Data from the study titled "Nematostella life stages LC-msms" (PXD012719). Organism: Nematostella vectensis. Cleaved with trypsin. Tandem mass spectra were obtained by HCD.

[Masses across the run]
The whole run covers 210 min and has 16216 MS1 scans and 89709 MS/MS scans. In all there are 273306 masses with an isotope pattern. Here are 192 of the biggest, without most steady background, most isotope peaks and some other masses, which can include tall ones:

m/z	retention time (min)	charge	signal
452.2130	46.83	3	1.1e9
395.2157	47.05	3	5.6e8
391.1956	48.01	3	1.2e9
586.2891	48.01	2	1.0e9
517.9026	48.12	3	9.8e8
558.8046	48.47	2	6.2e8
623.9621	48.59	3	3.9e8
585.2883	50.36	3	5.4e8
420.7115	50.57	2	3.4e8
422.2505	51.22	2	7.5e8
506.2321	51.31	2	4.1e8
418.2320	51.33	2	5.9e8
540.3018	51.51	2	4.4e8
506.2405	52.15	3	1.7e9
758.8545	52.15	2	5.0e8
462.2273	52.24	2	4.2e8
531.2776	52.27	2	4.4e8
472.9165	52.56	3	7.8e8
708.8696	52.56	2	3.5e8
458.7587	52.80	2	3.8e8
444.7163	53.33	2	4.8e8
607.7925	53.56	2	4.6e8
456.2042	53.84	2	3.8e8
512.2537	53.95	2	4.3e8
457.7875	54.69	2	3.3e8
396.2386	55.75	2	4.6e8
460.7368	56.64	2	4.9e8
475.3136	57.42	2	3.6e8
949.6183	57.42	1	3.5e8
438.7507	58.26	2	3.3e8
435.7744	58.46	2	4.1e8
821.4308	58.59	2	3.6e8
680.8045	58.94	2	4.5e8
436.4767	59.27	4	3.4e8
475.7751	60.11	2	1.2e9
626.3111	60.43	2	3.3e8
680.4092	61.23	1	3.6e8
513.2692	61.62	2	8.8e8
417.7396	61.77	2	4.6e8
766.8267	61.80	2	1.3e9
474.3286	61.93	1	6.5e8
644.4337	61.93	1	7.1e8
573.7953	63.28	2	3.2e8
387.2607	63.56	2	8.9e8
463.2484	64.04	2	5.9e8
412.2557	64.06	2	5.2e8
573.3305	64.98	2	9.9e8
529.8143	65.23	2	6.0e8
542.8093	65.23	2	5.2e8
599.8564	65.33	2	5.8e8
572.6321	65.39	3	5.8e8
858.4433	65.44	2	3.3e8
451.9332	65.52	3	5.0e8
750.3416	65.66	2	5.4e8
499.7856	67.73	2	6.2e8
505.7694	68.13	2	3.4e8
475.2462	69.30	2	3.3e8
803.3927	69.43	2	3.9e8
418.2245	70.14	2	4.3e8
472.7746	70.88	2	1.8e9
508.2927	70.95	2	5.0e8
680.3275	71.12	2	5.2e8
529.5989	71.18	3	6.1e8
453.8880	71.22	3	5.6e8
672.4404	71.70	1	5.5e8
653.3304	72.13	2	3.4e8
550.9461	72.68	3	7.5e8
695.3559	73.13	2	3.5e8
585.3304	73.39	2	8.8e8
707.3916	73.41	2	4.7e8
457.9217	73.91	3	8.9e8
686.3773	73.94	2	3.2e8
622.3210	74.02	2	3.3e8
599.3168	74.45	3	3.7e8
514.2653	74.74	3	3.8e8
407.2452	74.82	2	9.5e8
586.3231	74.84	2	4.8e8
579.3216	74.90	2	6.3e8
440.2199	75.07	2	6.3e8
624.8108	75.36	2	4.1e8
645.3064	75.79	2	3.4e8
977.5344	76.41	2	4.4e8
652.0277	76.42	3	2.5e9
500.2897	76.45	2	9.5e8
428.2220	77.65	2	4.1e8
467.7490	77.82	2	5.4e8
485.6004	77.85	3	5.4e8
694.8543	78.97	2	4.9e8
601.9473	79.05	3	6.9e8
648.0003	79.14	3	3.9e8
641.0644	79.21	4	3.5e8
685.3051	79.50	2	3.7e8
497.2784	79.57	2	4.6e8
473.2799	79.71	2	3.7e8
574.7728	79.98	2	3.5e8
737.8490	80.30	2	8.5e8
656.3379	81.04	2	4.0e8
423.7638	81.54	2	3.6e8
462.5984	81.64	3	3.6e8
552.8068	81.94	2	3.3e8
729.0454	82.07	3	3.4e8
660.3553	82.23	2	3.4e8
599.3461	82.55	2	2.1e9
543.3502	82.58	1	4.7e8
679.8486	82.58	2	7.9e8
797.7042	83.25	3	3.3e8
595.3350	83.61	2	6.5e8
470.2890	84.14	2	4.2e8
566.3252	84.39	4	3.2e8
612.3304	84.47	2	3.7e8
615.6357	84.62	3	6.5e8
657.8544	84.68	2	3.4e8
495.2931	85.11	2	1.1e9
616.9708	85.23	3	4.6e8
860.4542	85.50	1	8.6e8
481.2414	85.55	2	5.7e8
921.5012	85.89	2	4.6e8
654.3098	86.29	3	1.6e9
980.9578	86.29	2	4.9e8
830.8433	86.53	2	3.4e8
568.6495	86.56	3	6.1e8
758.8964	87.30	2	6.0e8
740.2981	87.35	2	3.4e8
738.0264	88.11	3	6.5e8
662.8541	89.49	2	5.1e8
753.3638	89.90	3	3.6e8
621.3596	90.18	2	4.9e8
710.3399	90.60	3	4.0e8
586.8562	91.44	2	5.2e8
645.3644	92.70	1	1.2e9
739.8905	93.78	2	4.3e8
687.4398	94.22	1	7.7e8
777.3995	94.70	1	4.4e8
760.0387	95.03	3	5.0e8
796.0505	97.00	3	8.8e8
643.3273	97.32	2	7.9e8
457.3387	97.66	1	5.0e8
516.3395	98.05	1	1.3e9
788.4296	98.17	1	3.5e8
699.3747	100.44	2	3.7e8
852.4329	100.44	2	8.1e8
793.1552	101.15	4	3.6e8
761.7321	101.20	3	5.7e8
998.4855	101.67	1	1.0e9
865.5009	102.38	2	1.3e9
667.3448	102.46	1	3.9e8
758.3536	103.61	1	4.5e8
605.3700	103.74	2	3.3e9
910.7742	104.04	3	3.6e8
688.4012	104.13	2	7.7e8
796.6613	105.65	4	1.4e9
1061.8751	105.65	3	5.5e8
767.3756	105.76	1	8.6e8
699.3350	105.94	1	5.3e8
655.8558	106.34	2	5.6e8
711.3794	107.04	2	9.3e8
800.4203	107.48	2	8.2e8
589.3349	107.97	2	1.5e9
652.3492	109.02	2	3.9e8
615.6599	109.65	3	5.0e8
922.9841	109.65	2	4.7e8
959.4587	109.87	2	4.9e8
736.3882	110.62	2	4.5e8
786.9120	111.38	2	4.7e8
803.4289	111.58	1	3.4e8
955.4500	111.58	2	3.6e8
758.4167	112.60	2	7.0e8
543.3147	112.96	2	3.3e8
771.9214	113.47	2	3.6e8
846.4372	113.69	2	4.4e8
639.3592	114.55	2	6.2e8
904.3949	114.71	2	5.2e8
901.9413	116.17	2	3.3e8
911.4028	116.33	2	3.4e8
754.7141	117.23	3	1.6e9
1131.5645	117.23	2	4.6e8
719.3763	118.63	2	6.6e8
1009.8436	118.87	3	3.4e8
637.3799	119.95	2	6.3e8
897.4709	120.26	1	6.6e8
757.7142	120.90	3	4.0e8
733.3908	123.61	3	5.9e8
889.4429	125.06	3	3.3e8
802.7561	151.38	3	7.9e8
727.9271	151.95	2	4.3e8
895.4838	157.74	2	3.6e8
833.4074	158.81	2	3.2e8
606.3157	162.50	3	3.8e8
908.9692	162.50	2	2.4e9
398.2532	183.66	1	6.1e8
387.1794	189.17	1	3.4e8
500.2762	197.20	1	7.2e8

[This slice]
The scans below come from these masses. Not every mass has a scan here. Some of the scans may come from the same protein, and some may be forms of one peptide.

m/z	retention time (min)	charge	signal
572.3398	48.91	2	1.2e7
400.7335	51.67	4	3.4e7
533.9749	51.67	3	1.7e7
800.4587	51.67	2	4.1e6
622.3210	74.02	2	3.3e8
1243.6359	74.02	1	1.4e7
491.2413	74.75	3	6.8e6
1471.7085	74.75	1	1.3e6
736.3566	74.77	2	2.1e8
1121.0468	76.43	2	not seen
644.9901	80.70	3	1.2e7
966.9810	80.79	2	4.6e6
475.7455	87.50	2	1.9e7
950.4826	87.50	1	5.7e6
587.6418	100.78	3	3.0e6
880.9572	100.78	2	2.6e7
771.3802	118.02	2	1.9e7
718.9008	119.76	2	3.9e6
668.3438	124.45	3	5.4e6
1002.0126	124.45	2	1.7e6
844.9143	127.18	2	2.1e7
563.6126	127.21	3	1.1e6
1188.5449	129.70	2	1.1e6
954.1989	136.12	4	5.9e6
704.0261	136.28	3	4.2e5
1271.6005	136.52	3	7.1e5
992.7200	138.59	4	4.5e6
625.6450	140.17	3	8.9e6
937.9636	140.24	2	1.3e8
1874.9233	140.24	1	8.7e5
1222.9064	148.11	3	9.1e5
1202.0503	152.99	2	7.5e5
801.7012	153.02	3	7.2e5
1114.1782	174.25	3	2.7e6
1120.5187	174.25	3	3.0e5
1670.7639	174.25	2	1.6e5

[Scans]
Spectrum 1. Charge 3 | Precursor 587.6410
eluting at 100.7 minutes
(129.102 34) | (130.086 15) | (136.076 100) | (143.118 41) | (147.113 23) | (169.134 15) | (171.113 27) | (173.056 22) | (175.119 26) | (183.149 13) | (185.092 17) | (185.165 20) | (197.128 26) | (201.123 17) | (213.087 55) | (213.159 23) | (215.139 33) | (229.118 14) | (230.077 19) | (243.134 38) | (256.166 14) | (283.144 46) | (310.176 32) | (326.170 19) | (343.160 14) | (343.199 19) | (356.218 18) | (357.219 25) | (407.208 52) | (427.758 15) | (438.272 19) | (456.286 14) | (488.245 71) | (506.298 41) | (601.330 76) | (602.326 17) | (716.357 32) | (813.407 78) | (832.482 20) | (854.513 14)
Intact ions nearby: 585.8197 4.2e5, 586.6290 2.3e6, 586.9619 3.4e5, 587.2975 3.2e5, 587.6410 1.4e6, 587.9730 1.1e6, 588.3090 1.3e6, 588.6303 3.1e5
Interpreted peaks: 175.119 is y(1), 488.245 is y(4), 601.330 is y(5), 716.357 is y(6), 813.407 is y(7), 407.208 is y(7)²⁺, 171.113 is b(2), 143.118 is a(2), 185.092 is internal PS, 197.128 is internal LT-H2O, 201.123 is internal VE-CO, 213.087 is internal PD, 215.139 is internal LT, 229.118 is internal VE, 326.170 is internal IPD, 136.076 is imm. Y
Candidate sequences:
- AVEYLTTGIPDLPSER (90%)

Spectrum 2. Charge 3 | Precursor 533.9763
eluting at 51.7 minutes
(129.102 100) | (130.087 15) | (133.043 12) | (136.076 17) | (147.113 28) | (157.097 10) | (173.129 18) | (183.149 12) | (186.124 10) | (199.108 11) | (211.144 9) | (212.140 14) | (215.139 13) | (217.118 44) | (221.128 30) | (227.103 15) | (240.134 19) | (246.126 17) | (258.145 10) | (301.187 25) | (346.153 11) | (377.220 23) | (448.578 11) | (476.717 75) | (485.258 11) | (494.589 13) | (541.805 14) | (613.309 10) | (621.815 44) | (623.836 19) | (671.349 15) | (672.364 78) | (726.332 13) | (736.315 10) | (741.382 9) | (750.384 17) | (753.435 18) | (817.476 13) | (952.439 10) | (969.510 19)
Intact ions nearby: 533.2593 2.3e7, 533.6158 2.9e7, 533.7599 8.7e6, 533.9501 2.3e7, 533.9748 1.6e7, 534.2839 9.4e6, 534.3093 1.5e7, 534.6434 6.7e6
Interpreted peaks: 147.113 is y(1), 623.836 is y(11)²⁺, 672.364 is y(12)²⁺, 448.578 is y(12)³⁺, 129.102 is b(2)²⁺, 130.087 is y(1)-NH3
Candidate sequences:
- KKPPAKEDFLEGLK (60%)
- other (40%)
Probably mixed in: VGTVC[Carbamidomethyl]LTDQRPAPGK/3 at m/z 533.62, with 157.097 is b(2), 258.145 is b(3), 301.187 is y(3), 753.435 is y(7), 969.510 is y(9)

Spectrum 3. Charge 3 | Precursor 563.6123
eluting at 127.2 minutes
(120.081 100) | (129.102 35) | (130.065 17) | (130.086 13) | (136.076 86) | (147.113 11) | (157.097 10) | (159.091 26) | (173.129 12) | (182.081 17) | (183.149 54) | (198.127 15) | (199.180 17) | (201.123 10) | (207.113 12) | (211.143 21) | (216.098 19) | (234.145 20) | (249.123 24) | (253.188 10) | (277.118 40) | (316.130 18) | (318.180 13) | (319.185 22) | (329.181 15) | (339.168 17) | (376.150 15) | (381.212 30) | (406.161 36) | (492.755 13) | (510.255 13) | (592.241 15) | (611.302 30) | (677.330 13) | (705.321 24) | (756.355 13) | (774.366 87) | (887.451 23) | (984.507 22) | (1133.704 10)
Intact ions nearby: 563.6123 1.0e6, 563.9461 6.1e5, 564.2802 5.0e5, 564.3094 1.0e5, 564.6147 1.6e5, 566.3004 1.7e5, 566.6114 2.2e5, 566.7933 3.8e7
Interpreted peaks: 147.113 is y(1), 234.145 is y(2), 381.212 is y(3), 510.255 is y(4), 611.302 is y(5), 774.366 is y(6), 887.451 is y(7), 984.507 is y(8), 492.755 is y(8)²⁺, 277.118 is b(2), 406.161 is b(3), 592.241 is b(4), 705.321 is b(5), 129.102 is y(1)-H2O, 130.086 is y(1)-NH3, 756.355 is y(6)-H2O, 249.123 is a(2), 677.330 is a(5), 183.149 is internal LP-CO, 211.143 is internal LP, 316.130 is internal EW, 120.081 is imm. F, 136.076 is imm. Y, 159.091 is imm. W
Candidate sequences:
- FEEWLPIYTEFSK (99%)

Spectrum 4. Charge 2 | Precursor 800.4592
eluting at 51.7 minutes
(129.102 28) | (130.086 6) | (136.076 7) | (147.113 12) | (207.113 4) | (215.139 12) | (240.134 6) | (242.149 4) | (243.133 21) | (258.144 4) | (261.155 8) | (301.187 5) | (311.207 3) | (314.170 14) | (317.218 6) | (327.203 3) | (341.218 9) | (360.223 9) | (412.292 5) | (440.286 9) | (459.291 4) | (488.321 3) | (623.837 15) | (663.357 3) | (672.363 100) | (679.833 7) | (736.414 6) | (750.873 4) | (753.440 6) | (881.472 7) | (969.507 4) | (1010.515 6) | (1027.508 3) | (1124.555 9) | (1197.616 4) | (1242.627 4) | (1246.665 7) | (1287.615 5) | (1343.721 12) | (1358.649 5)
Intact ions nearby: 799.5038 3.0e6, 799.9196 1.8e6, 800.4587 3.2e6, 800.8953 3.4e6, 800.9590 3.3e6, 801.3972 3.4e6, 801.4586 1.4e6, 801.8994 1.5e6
Interpreted peaks: 147.113 is y(1), 317.218 is y(3), 1246.665 is y(11), 623.837 is y(11)²⁺, 1343.721 is y(12), 672.363 is y(12)²⁺, 736.414 is y(13)²⁺, 129.102 is y(1)-H2O, 130.086 is y(1)-NH3, 663.357 is y(12)-H2O²⁺, 215.139 is internal LE-CO, 240.134 is internal KE-H2O, 243.133 is internal LE, 258.144 is internal KE
Candidate sequences:
- KKPPAKEDFLEGLK (90%)

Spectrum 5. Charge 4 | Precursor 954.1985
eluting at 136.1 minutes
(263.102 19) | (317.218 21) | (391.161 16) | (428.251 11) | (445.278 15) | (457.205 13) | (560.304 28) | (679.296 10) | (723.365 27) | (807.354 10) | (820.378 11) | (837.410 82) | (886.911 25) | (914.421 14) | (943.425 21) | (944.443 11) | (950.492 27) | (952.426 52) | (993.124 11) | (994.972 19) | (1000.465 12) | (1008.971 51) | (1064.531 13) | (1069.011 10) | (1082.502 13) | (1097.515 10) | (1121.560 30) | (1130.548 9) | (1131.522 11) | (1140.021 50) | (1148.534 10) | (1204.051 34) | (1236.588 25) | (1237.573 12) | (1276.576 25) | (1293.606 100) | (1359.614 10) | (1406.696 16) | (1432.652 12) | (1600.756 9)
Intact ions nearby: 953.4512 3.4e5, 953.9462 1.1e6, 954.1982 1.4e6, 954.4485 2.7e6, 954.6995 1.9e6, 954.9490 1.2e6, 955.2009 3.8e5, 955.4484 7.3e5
Interpreted peaks: no ion series assigned
Candidate sequences: no confident match

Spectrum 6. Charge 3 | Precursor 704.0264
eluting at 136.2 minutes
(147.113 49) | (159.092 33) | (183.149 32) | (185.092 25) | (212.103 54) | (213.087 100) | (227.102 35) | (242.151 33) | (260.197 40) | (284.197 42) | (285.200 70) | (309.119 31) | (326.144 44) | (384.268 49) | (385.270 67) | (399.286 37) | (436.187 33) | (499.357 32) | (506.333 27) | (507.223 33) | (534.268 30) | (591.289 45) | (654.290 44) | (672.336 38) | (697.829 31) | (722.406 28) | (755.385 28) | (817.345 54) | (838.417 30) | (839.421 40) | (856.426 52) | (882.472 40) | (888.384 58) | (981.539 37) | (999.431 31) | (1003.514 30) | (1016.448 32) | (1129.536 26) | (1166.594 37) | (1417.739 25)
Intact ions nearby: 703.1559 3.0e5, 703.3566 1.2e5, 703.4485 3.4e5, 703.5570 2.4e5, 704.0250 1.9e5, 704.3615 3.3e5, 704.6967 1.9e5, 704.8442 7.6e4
Interpreted peaks: 147.113 is y(1), 436.187 is y(3), 507.223 is y(4), 654.290 is y(5), 817.345 is y(6), 888.384 is y(7), 1016.448 is y(8), 1129.536 is y(9), 242.151 is b(2), 672.336 is b(6), 882.472 is b(8), 981.539 is b(9), 999.431 is y(8)-NH3
Candidate sequences:
- QLGFPEPLVIQAYFAC[Carbamidomethyl]EK (99%)

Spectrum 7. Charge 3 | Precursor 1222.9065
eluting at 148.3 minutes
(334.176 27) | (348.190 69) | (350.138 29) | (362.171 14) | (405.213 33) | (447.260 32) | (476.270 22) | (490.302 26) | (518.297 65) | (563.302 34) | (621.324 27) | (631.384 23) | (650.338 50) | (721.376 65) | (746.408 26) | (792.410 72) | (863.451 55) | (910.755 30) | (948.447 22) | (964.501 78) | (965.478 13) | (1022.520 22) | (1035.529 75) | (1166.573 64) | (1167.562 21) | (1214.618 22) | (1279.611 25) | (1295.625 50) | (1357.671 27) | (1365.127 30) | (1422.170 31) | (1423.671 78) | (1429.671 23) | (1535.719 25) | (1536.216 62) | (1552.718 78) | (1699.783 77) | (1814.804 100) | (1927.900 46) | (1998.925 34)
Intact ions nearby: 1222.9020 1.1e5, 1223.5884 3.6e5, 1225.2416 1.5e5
Interpreted peaks: 350.138 is y(3), 1365.127 is b(25)²⁺, 1535.719 is b(28)²⁺, 1536.216 is b(28)²⁺+i
Candidate sequences:
- ITEEEADAILAGHEDTVKGEVDYNELIDFVMAE picked at isotope +1 (55%)
- other (45%)

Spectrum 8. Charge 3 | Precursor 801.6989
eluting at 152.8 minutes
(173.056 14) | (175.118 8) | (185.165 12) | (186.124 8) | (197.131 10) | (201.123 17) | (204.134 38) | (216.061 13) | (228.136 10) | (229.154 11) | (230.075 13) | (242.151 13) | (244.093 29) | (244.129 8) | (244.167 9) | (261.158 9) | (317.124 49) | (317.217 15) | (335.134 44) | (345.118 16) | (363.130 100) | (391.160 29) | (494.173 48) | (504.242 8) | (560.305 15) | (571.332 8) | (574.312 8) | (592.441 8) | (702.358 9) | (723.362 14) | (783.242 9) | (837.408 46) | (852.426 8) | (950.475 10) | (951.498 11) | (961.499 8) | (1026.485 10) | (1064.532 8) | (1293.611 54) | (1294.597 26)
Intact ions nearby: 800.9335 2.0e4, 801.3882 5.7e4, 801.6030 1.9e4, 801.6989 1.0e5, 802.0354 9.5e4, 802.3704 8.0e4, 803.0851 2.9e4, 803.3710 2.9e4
Interpreted peaks: 204.134 is y(2), 317.217 is y(3), 560.305 is y(5), 723.362 is y(6), 837.408 is y(7), 1064.532 is y(9), 1293.611 is y(12), 216.061 is b(2), 363.130 is b(3), 494.173 is b(4), 186.124 is y(2)-H2O, 345.118 is b(3)-H2O, 335.134 is a(3), 173.056 is internal GD, 228.136 is internal NI, 230.075 is internal GDG, 242.151 is internal QI, 244.093 is internal DQ, 261.158 is internal LF, 391.160 is internal FDQ, 504.242 is internal LFDQ
Candidate sequences:
- [Carbamyl]-DGFMLFDQIGDGNINYDQIGK (85%)
- other (15%)

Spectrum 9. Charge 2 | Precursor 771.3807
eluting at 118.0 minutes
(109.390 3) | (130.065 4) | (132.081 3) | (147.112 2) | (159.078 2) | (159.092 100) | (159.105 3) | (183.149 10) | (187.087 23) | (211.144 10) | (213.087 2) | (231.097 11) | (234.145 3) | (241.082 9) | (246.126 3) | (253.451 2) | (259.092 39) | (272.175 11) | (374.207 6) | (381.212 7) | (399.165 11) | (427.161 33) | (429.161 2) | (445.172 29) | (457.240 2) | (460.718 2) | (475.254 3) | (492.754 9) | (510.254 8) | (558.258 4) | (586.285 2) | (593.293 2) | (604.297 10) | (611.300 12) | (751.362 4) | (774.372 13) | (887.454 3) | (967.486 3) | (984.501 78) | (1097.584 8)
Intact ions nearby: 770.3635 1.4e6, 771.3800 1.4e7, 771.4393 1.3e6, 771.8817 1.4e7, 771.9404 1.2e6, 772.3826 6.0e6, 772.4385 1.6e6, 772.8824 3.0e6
Against scan 3, the neutral mass is about 147.07 Da lighter. Recurring here: scan 3's y(2), y(3), y(4), y(5), y(6), y(7), y(8) and y(8)²⁺. Shifted by that mass: scan 3's b(3) to 259.092 (b(2) here), b(4) to 445.172 (b(3) here), b(5) to 558.258 (b(4) here).
Interpreted peaks: 147.112 is y(1), 234.145 is y(2), 381.212 is y(3), 510.254 is y(4), 611.300 is y(5), 774.372 is y(6), 887.454 is y(7), 984.501 is y(8), 492.754 is y(8)²⁺, 1097.584 is y(9), 259.092 is b(2), 445.172 is b(3), 558.258 is b(4), 593.293 is y(5)-H2O, 967.486 is y(8)-NH3, 241.082 is b(2)-H2O, 427.161 is b(3)-H2O, 231.097 is a(2), 183.149 is internal LP-CO, 211.144 is internal LP, 374.207 is internal PIY, 475.254 is internal PIYT, 604.297 is internal PIYTE, 751.362 is internal PIYTEF, 159.092 is imm. W
Candidate sequences:
- EEWLPIYTEFSK (99%)

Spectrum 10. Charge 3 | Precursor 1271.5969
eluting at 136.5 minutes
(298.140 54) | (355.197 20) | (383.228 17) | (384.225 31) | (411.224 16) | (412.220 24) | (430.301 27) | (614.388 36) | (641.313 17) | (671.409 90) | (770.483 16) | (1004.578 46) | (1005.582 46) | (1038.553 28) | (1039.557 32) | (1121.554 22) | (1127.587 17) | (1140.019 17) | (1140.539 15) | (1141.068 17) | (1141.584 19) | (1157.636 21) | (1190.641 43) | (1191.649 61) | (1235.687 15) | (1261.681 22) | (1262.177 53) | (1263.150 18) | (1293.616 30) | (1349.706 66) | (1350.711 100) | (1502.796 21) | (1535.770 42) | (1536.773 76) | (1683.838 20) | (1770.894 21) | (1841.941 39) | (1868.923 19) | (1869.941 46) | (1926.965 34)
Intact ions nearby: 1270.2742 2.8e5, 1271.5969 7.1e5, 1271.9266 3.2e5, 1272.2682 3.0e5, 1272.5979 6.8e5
Interpreted peaks: 1121.554 is y(10), 1293.616 is y(12), 1140.019 is b(18)²⁺
Candidate sequences:
- [Acetyl]-SYKEEQLTEFRDGFMLFDQIGDGNINYDQIGK (55%)
- other (45%)

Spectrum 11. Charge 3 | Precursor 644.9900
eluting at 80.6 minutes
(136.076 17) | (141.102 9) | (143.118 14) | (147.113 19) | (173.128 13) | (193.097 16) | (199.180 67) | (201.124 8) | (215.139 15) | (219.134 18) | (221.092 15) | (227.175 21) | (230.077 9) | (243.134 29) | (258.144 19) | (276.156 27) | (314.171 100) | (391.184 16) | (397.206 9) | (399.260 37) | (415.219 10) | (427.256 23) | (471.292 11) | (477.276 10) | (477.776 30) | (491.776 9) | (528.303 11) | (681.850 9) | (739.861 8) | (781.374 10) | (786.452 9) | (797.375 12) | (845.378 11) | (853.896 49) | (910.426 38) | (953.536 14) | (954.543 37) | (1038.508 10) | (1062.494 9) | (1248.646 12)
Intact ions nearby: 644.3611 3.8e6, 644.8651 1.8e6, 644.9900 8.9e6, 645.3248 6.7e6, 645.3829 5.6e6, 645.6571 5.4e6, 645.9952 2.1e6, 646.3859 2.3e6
Interpreted peaks: 147.113 is y(1), 276.156 is y(2), 391.184 is y(3), 781.374 is y(6), 910.426 is y(7), 1038.508 is y(8), 1248.646 is y(10), 681.850 is y(11)²⁺, 853.896 is y(14)²⁺, 227.175 is b(2), 258.144 is y(2)-H2O, 845.378 is y(14)-NH3²⁺, 199.180 is a(2), 230.077 is internal ND, 136.076 is imm. Y
Candidate sequences:
- ILNDDNPLKEYNIDEK (99%)

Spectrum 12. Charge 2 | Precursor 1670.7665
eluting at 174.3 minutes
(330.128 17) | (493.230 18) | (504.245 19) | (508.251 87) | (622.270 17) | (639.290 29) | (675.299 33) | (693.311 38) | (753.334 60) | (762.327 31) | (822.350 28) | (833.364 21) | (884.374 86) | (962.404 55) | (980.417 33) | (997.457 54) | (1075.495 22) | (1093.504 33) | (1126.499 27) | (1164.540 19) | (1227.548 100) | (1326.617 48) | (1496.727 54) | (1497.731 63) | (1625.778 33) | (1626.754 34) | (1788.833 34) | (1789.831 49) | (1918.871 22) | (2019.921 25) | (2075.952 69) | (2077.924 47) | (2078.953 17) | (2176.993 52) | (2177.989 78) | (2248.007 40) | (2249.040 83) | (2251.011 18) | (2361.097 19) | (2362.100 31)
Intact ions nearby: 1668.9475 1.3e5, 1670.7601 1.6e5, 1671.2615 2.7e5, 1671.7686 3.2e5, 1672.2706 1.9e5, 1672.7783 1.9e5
Interpreted peaks: 508.251 is y(4), 639.290 is y(5), 753.334 is y(6), 884.374 is y(7), 997.457 is y(8), 1126.499 is y(9), 1227.548 is y(10), 1326.617 is y(11), 1496.727 is y(13), 1625.778 is y(14), 1788.833 is y(15), 2075.952 is y(18), 2176.993 is y(19), 2248.007 is y(20), 2361.097 is y(21), 493.230 is b(4), 622.270 is b(5), 693.311 is b(6), 822.350 is b(7), 980.417 is b(9), 1093.504 is b(10), 1164.540 is b(11), 675.299 is b(6)-H2O, 962.404 is b(9)-H2O, 1075.495 is b(10)-H2O, 330.128 is internal EEA, 1497.731 is y(13)+i, 1789.831 is y(15)+i, 2177.989 is y(19)+i, 2362.100 is y(21)+i
Candidate sequences:
- SYIEEAESALATGTEYEGLVTEIMNMGFER (99%)

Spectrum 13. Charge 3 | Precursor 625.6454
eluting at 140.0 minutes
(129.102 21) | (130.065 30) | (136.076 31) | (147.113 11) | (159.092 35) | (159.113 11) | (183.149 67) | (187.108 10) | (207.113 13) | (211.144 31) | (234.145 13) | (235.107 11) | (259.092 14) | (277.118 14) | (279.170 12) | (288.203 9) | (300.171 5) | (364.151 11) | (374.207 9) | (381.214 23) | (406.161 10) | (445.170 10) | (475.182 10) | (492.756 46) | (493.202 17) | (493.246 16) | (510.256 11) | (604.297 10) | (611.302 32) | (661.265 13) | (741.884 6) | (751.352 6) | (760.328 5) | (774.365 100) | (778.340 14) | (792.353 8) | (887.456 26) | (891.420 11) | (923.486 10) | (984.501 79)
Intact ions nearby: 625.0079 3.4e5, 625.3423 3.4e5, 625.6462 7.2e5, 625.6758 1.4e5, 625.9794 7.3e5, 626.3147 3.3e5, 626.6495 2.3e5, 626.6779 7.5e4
Relative to scan 3, this peptide measures about 186.10 Da heavier. The peaks in common include scan 3's y(2), y(3), y(4), y(5), y(6), y(7), y(8) and y(8)²⁺. Moved by the same mass: scan 3's b(4) to 778.340 (b(6) here), b(5) to 891.420 (b(7) here).
Interpreted peaks: 147.113 is y(1), 234.145 is y(2), 381.214 is y(3), 510.256 is y(4), 611.302 is y(5), 774.365 is y(6), 887.456 is y(7), 984.501 is y(8), 492.756 is y(8)²⁺, 187.108 is b(2), 778.340 is b(6), 891.420 is b(7), 129.102 is y(1)-H2O, 760.328 is b(6)-H2O, 159.113 is a(2), 183.149 is internal LP-CO, 207.113 is internal SF-CO, 211.144 is internal LP, 235.107 is internal SF, 259.092 is internal EE, 277.118 is internal FE, 300.171 is internal WL, 364.151 is internal SFE, 374.207 is internal PIY, 406.161 is internal FEE, 445.170 is internal EEW, 604.297 is internal PIYTE, 136.076 is imm. Y, 159.092 is imm. W
Candidate sequences:
- VSFEEWLPIYTEFSK (99%)

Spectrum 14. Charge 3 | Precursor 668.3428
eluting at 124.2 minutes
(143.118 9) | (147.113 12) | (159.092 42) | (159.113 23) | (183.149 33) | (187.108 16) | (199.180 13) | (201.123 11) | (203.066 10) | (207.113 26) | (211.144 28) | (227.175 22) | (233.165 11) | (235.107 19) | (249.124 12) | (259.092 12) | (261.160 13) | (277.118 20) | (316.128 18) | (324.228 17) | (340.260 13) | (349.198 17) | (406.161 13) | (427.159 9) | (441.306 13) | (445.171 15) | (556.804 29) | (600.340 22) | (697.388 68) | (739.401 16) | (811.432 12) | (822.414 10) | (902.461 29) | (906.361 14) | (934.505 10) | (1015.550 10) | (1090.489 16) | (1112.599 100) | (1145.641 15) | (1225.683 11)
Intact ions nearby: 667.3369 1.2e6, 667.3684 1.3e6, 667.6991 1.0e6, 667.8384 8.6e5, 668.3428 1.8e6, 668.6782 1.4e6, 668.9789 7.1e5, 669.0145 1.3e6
Against scan 13, the neutral mass is about 128.09 Da heavier. Shared peaks include that scan's b(2) and y(1). Moved by the same mass, divided by the ion's charge: that scan's y(5) to 739.401 (y(6) here), y(6) to 902.461 (y(7) here), y(7) to 1015.550 (y(8) here), y(8) to 1112.599 (y(9) here), y(8)²⁺ to 556.804 (y(9)²⁺ here).
Interpreted peaks: 147.113 is y(1), 739.401 is y(6), 902.461 is y(7), 1015.550 is y(8), 1112.599 is y(9), 556.804 is y(9)²⁺, 1225.683 is y(10), 187.108 is b(2), 159.113 is a(2), 183.149 is internal LP-CO, 207.113 is internal SF-CO, 211.144 is internal LP, 235.107 is internal SF, 249.124 is internal FE-CO, 259.092 is internal EE, 277.118 is internal FE, 316.128 is internal EW, 324.228 is internal LPI, 406.161 is internal FEE, 427.159 is internal EEW-H2O, 445.171 is internal EEW, 159.092 is imm. W
Candidate sequences:
- VSFEEWLPIYTEFSKK (90%)

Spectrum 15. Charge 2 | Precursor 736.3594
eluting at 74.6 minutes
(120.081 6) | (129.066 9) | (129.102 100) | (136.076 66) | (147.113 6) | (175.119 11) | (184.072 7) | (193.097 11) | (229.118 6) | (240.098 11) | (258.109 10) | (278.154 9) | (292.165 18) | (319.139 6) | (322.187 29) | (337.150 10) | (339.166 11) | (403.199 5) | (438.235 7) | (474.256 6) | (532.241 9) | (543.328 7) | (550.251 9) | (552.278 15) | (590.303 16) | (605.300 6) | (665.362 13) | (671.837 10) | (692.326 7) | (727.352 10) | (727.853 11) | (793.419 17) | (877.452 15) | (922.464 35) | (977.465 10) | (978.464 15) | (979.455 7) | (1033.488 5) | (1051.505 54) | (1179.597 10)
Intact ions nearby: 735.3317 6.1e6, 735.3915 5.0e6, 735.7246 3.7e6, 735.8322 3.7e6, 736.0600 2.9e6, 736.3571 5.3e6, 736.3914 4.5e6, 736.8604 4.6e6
Interpreted peaks: 175.119 is y(1), 322.187 is y(2), 552.278 is y(4), 665.362 is y(5), 793.419 is y(6), 922.464 is y(7), 1051.505 is y(8), 1179.597 is y(9), 590.303 is y(9)²⁺, 671.837 is y(10)²⁺, 550.251 is b(4), 1033.488 is y(8)-H2O, 403.199 is b(3)-H2O, 532.241 is b(4)-H2O, 727.352 is p-H2O²⁺, 240.098 is internal EQ-H2O, 258.109 is internal EQ, 292.165 is internal YK, 120.081 is imm. F, 136.076 is imm. Y, 727.853 is p-H2O²⁺+i
Candidate sequences:
- [Acetyl]-SYKEEQLTEFR (99%)

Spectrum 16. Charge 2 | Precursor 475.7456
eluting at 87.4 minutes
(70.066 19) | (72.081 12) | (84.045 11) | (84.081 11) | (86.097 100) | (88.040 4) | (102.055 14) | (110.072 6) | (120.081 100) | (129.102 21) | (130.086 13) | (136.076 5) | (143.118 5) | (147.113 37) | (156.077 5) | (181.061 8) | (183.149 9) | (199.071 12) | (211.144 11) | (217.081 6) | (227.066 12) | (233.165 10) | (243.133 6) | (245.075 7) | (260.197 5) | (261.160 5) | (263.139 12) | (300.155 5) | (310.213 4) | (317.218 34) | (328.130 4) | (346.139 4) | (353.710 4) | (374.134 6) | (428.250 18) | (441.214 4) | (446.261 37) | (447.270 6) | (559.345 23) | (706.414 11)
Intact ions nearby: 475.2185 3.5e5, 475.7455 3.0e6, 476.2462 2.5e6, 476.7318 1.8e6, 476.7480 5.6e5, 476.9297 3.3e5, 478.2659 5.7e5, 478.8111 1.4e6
Interpreted peaks: 147.113 is y(1), 260.197 is y(2), 317.218 is y(3), 446.261 is y(4), 559.345 is y(5), 706.414 is y(6), 353.710 is y(6)²⁺, 245.075 is b(2), 129.102 is y(1)-H2O, 130.086 is y(1)-NH3, 428.250 is y(4)-H2O, 227.066 is b(2)-H2O, 374.134 is b(3)-H2O, 102.055 is a(1), 217.081 is a(2), 233.165 is internal FL-CO, 243.133 is internal LE, 261.160 is internal FL, 300.155 is internal LEG, 84.045 is imm. E-H2O, 84.081 is imm. K-NH3, 86.097 is imm. L/I, 88.040 is imm. D, 120.081 is imm. F
Candidate sequences:
- EDFLEGLK (99%)

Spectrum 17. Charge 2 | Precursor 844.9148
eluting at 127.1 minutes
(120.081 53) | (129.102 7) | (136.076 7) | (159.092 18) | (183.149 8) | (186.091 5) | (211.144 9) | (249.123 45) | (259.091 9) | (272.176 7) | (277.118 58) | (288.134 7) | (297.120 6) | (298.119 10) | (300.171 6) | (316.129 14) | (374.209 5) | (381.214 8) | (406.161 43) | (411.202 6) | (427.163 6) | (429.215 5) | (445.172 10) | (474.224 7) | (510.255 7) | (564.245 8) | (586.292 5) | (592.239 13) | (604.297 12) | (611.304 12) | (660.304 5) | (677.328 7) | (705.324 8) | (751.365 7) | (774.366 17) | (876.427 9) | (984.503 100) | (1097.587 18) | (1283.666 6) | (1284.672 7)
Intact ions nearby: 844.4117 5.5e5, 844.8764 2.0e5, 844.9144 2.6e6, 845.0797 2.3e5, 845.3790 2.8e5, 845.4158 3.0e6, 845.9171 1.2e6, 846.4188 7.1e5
The same neutral mass as scan 3, in a different charge state and at about the same time. Shared peaks include scan 3's b(3), b(4), b(5), y(3), y(4), y(5), y(6) and y(8).
Interpreted peaks: 381.214 is y(3), 510.255 is y(4), 611.304 is y(5), 774.366 is y(6), 984.503 is y(8), 1097.587 is y(9), 1283.666 is y(10), 277.118 is b(2), 406.161 is b(3), 592.239 is b(4), 705.324 is b(5), 129.102 is y(1)-H2O, 249.123 is a(2), 564.245 is a(4), 677.328 is a(5), 183.149 is internal LP-CO, 211.144 is internal LP, 259.091 is internal EE, 272.176 is internal WL-CO, 288.134 is internal EW-CO, 298.119 is internal EW-H2O, 300.171 is internal WL, 316.129 is internal EW, 374.209 is internal PIY, 411.202 is internal EWL-H2O, 427.163 is internal EEW-H2O, 429.215 is internal EWL, 445.172 is internal EEW, 604.297 is internal PIYTE, 751.365 is internal PIYTEF, 120.081 is imm. F, 136.076 is imm. Y, 159.092 is imm. W, 1284.672 is y(10)+i
Candidate sequences:
- FEEWLPIYTEFSK (99%)

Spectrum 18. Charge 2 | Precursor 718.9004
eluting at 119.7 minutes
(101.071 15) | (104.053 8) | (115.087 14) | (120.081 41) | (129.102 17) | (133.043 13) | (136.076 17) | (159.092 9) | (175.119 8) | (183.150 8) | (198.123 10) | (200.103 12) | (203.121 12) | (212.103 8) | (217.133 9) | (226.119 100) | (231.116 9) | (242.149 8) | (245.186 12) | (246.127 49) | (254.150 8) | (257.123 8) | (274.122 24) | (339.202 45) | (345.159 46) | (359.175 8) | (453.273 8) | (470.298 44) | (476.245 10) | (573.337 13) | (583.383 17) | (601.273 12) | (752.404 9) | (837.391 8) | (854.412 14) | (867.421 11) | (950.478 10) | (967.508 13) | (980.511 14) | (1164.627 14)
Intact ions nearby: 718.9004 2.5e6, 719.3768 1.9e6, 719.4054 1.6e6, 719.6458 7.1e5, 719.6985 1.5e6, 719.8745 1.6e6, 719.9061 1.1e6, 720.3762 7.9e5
Interpreted peaks: 245.186 is y(2), 470.298 is y(4), 583.383 is y(5), 231.116 is b(2), 359.175 is b(3), 601.273 is b(5), 854.412 is b(8), 967.508 is b(9), 453.273 is y(4)-NH3, 837.391 is b(8)-NH3, 950.478 is b(9)-NH3, 203.121 is a(2), 254.150 is internal PGV, 339.202 is internal LPQ, 101.071 is imm. Q, 104.053 is imm. M
Candidate sequences:
- MVQQNPGVLPQLL (99%)

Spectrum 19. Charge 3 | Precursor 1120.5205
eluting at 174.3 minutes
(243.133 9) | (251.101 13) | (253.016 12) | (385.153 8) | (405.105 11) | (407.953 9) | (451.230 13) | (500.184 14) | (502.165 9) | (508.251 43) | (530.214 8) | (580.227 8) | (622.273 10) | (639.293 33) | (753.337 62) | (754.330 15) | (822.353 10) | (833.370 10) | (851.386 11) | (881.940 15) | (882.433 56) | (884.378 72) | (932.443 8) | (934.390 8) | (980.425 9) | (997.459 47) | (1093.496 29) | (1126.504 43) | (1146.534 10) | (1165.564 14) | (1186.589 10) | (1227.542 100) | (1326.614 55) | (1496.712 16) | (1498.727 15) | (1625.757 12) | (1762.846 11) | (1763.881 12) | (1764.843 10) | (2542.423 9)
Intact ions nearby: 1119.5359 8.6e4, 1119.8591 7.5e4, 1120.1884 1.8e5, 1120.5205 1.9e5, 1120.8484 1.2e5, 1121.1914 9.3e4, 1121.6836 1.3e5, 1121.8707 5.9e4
Interpreted peaks: 451.230 is y(3), 508.251 is y(4), 639.293 is y(5), 753.337 is y(6), 251.101 is b(2), 622.273 is b(5), 822.353 is b(7), 980.425 is b(9), 1093.496 is b(10), 1146.534 is b(11)-H2O
Candidate sequences:
- SYIEEAESALATGTEYEGLVTEIM[Oxidation]NMGFER picked at isotope +3 (90%)

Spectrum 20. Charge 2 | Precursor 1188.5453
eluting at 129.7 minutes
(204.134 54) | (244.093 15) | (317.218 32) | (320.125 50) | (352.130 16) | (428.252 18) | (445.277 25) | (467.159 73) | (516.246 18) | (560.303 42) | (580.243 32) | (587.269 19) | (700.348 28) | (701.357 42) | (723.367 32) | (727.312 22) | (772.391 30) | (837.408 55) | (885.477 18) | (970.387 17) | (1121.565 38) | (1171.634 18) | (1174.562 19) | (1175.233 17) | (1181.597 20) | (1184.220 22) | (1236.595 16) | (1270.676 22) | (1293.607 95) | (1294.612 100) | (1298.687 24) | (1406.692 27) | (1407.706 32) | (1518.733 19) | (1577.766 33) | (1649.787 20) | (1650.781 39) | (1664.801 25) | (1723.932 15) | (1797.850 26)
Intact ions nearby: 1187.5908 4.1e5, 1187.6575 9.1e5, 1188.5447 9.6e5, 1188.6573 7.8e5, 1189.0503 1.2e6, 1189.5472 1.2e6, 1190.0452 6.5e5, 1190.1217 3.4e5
Compared with scan 8, the neutral mass is about 27.00 Da lighter. Recurring here: scan 8's y(2), y(3), y(5), y(6), y(7) and y(12).
Interpreted peaks: 204.134 is y(2), 317.218 is y(3), 445.277 is y(4), 560.303 is y(5), 723.367 is y(6), 837.408 is y(7), 1121.565 is y(10), 1236.595 is y(11), 1293.607 is y(12), 1406.692 is y(13), 1649.787 is y(15), 320.125 is b(3), 467.159 is b(4), 580.243 is b(5), 727.312 is b(6), 428.252 is y(4)-NH3, 516.246 is b(5)-CH4SO, 244.093 is internal DQ, 352.130 is internal GFM[Oxidation], 1294.612 is y(12)+i, 1407.706 is y(13)+i, 1650.781 is y(15)+i
Candidate sequences:
- DGFM[Oxidation]LFDQIGDGNINYDQIGK (99%)

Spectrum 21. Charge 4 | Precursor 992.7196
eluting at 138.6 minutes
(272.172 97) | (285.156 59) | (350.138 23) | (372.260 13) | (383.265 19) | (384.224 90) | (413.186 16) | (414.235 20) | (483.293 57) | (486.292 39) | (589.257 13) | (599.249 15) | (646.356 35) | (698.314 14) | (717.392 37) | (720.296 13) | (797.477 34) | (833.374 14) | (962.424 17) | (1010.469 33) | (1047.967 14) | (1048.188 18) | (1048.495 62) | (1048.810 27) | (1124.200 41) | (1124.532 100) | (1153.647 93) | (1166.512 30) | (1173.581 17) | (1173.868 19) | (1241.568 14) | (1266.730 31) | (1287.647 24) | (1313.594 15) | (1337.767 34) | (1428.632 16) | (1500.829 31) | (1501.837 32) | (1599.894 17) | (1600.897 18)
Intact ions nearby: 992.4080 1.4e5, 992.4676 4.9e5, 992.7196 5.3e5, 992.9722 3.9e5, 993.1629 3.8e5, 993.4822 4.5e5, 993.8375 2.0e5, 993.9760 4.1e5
Interpreted peaks: 350.138 is y(3), 414.235 is b(4), 1010.469 is b(28)³⁺, 1124.200 is b(31)³⁺, 1048.495 is y(9)-H2O, 1124.532 is b(31)³⁺+i
Candidate sequences:
- GDKITEEEADAILAGHEDTVKGEVDYNELIDFVMAE picked at isotope +2 (40%)
- other (60%)

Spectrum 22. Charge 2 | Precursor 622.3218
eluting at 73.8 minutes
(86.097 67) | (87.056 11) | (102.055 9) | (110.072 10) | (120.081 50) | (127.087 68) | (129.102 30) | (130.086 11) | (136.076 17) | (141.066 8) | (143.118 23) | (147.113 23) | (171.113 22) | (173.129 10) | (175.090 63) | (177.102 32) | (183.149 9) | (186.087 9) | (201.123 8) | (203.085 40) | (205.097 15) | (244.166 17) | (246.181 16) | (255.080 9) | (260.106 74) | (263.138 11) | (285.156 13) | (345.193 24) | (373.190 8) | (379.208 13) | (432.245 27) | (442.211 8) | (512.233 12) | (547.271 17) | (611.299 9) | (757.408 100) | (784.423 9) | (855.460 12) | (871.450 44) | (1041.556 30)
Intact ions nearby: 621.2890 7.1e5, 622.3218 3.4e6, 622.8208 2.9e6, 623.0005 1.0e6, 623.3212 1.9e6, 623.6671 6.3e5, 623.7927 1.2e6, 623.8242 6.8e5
Interpreted peaks: 147.113 is y(1), 246.181 is y(2), 432.245 is y(4), 547.271 is y(5), 757.408 is y(7), 379.208 is y(7)²⁺, 871.450 is y(8), 1041.556 is y(10), 203.085 is b(2), 260.106 is b(3), 373.190 is b(4), 129.102 is y(1)-H2O, 130.086 is y(1)-NH3, 175.090 is a(2), 345.193 is a(4), 143.118 is internal GL-CO, 171.113 is internal GL, 285.156 is internal GLN, 512.233 is internal PIDGE, 611.299 is internal PIDGEV, 86.097 is imm. L/I, 87.056 is imm. N, 102.055 is imm. E
Candidate sequences:
- AMGLNPIDGEVK (99%)

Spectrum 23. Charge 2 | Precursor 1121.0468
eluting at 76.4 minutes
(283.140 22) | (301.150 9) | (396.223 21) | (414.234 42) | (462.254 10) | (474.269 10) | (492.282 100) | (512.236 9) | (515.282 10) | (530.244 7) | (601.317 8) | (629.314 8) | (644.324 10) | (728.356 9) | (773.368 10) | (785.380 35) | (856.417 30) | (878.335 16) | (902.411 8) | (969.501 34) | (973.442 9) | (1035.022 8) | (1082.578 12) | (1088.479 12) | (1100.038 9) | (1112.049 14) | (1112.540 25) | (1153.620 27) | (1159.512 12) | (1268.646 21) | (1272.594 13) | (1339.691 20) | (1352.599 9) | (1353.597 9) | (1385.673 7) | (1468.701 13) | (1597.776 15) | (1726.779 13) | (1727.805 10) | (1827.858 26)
Interpreted peaks: 462.254 is y(4), 728.356 is y(6), 785.380 is y(7), 856.417 is y(8), 969.501 is y(9), 1082.578 is y(10), 1153.620 is y(11), 1268.646 is y(12), 1339.691 is y(13), 1597.776 is y(15), 1827.858 is y(17), 1035.022 is y(19)²⁺, 301.150 is b(3), 414.234 is b(4), 515.282 is b(5), 644.324 is b(6), 773.368 is b(7), 902.411 is b(8), 973.442 is b(9), 1088.479 is b(10), 1159.512 is b(11), 1272.594 is b(12), 1385.673 is b(13), 283.140 is b(3)-H2O, 396.223 is b(4)-H2O, 1112.049 is p-H2O²⁺, 1112.540 is p-NH3²⁺
Candidate sequences:
- GDKITEEEADAILAGHEDTVK (99%)

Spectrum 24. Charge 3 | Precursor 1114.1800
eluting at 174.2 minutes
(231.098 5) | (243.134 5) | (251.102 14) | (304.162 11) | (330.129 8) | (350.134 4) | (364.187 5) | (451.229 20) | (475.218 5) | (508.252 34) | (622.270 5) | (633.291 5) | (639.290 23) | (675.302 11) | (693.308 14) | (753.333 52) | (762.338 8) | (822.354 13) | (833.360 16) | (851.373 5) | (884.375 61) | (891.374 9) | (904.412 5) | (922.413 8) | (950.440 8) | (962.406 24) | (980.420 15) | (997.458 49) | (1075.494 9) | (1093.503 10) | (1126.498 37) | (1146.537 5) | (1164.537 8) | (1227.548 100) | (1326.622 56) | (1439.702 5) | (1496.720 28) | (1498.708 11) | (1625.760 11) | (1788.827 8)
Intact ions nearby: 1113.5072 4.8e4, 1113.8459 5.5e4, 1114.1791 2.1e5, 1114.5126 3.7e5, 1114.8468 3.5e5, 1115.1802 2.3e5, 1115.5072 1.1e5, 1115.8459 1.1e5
The same neutral mass as scan 12, in a different charge state and at about the same time. Recurring here: that scan's y(7), y(8), y(9), y(10), y(11), y(13), y(14) and y(15).
Interpreted peaks: 304.162 is y(2), 451.229 is y(3), 508.252 is y(4), 639.290 is y(5), 753.333 is y(6), 884.375 is y(7), 997.458 is y(8), 1126.498 is y(9), 1227.548 is y(10), 1326.622 is y(11), 1439.702 is y(12), 1496.720 is y(13), 1625.760 is y(14), 1788.827 is y(15), 251.102 is b(2), 364.187 is b(3), 622.270 is b(5), 693.308 is b(6), 822.354 is b(7), 980.420 is b(9), 1093.503 is b(10), 1164.537 is b(11), 950.440 is y(16)-H2O²⁺, 475.218 is b(4)-H2O, 675.302 is b(6)-H2O, 891.374 is b(8)-H2O, 962.406 is b(9)-H2O, 1075.494 is b(10)-H2O, 1146.537 is b(11)-H2O, 231.098 is internal TE, 243.134 is internal IE, 330.129 is internal EEA, 350.134 is internal YEG
Candidate sequences:
- SYIEEAESALATGTEYEGLVTEIMNMGFER (99%)

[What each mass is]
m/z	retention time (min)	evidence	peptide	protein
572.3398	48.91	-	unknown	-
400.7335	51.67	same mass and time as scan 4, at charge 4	KKPPAKEDFLEGLK	EF-hand domain-containing protein (A7RMQ2)
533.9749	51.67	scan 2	KKPPAKEDFLEGLK (uncertain)	EF-hand domain-containing protein (A7RMQ2), if the peptide is right
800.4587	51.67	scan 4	KKPPAKEDFLEGLK	EF-hand domain-containing protein (A7RMQ2)
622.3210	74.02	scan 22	AMGLNPIDGEVK	EF-hand domain-containing protein (A7RMQ2)
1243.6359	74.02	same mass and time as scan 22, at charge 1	AMGLNPIDGEVK	EF-hand domain-containing protein (A7RMQ2)
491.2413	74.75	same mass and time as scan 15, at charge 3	[Acetyl]-SYKEEQLTEFR	EF-hand domain-containing protein (A7RMQ2)
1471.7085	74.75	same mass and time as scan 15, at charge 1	[Acetyl]-SYKEEQLTEFR	EF-hand domain-containing protein (A7RMQ2)
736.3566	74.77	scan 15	[Acetyl]-SYKEEQLTEFR	EF-hand domain-containing protein (A7RMQ2)
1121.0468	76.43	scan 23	GDKITEEEADAILAGHEDTVK	EF-hand domain-containing protein (A7RMQ2)
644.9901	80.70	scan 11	ILNDDNPLKEYNIDEK	UV excision repair protein RAD23 (A7SRL4)
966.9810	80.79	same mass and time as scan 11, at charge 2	ILNDDNPLKEYNIDEK	UV excision repair protein RAD23 (A7SRL4)
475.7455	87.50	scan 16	EDFLEGLK	EF-hand domain-containing protein (A7RMQ2)
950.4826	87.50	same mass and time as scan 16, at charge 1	EDFLEGLK	EF-hand domain-containing protein (A7RMQ2)
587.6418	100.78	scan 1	AVEYLTTGIPDLPSER	UV excision repair protein RAD23 (A7SRL4)
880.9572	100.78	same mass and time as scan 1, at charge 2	AVEYLTTGIPDLPSER	UV excision repair protein RAD23 (A7SRL4)
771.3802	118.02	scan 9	EEWLPIYTEFSK	EF-hand domain-containing protein (A7RMQ2)
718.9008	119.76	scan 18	MVQQNPGVLPQLL	UV excision repair protein RAD23 (A7SRL4)
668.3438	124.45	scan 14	VSFEEWLPIYTEFSKK	EF-hand domain-containing protein (A7RMQ2)
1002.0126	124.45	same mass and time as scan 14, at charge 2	VSFEEWLPIYTEFSKK	EF-hand domain-containing protein (A7RMQ2)
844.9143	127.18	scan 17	FEEWLPIYTEFSK	EF-hand domain-containing protein (A7RMQ2)
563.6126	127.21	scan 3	FEEWLPIYTEFSK	EF-hand domain-containing protein (A7RMQ2)
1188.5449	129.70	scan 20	DGFM[Oxidation]LFDQIGDGNINYDQIGK	EF-hand domain-containing protein (A7RMQ2)
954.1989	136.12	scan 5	unknown	-
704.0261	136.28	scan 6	QLGFPEPLVIQAYFAC[Carbamidomethyl]EK	UV excision repair protein RAD23 (A7SRL4)
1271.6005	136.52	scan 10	[Acetyl]-SYKEEQLTEFRDGFMLFDQIGDGNINYDQIGK (uncertain)	EF-hand domain-containing protein (A7RMQ2), if the peptide is right
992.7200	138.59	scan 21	GDKITEEEADAILAGHEDTVKGEVDYNELIDFVMAE picked at isotope +2 (only a guess)	EF-hand domain-containing protein (A7RMQ2), if the peptide is right
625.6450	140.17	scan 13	VSFEEWLPIYTEFSK	EF-hand domain-containing protein (A7RMQ2)
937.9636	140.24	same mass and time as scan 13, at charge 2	VSFEEWLPIYTEFSK	EF-hand domain-containing protein (A7RMQ2)
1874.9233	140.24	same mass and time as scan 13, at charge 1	VSFEEWLPIYTEFSK	EF-hand domain-containing protein (A7RMQ2)
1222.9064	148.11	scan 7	ITEEEADAILAGHEDTVKGEVDYNELIDFVMAE picked at isotope +1 (uncertain)	EF-hand domain-containing protein (A7RMQ2), if the peptide is right
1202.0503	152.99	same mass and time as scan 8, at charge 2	[Carbamyl]-DGFMLFDQIGDGNINYDQIGK	EF-hand domain-containing protein (A7RMQ2)
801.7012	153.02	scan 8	[Carbamyl]-DGFMLFDQIGDGNINYDQIGK	EF-hand domain-containing protein (A7RMQ2)
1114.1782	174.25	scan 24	SYIEEAESALATGTEYEGLVTEIMNMGFER	UV excision repair protein RAD23 (A7SRL4)
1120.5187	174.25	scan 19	SYIEEAESALATGTEYEGLVTEIM[Oxidation]NMGFER picked at isotope +3	UV excision repair protein RAD23 (A7SRL4)
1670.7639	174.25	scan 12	SYIEEAESALATGTEYEGLVTEIMNMGFER	UV excision repair protein RAD23 (A7SRL4)

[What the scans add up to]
- Scans 1, 6, 11, 12, 18, 19 and 24: 5 peptides of UV excision repair protein RAD23 (NEMVEDRAFT_v1g246958, A7SRL4). These scans cover residues 52-67, 147-176, 193-208, 245-257 and 330-347 of its 364 residues.
- Scans 3, 4, 8, 9, 13, 14, 15, 16, 17, 20, 22 and 23: 10 peptides of EF-hand domain-containing protein (NEMVEDRAFT_v1g160634, A7RMQ2). These scans cover residues 2-33, 37-48, 60-88 and 111-131 of its 146 residues. Scans 2, 7, 10 and 21 may belong here too.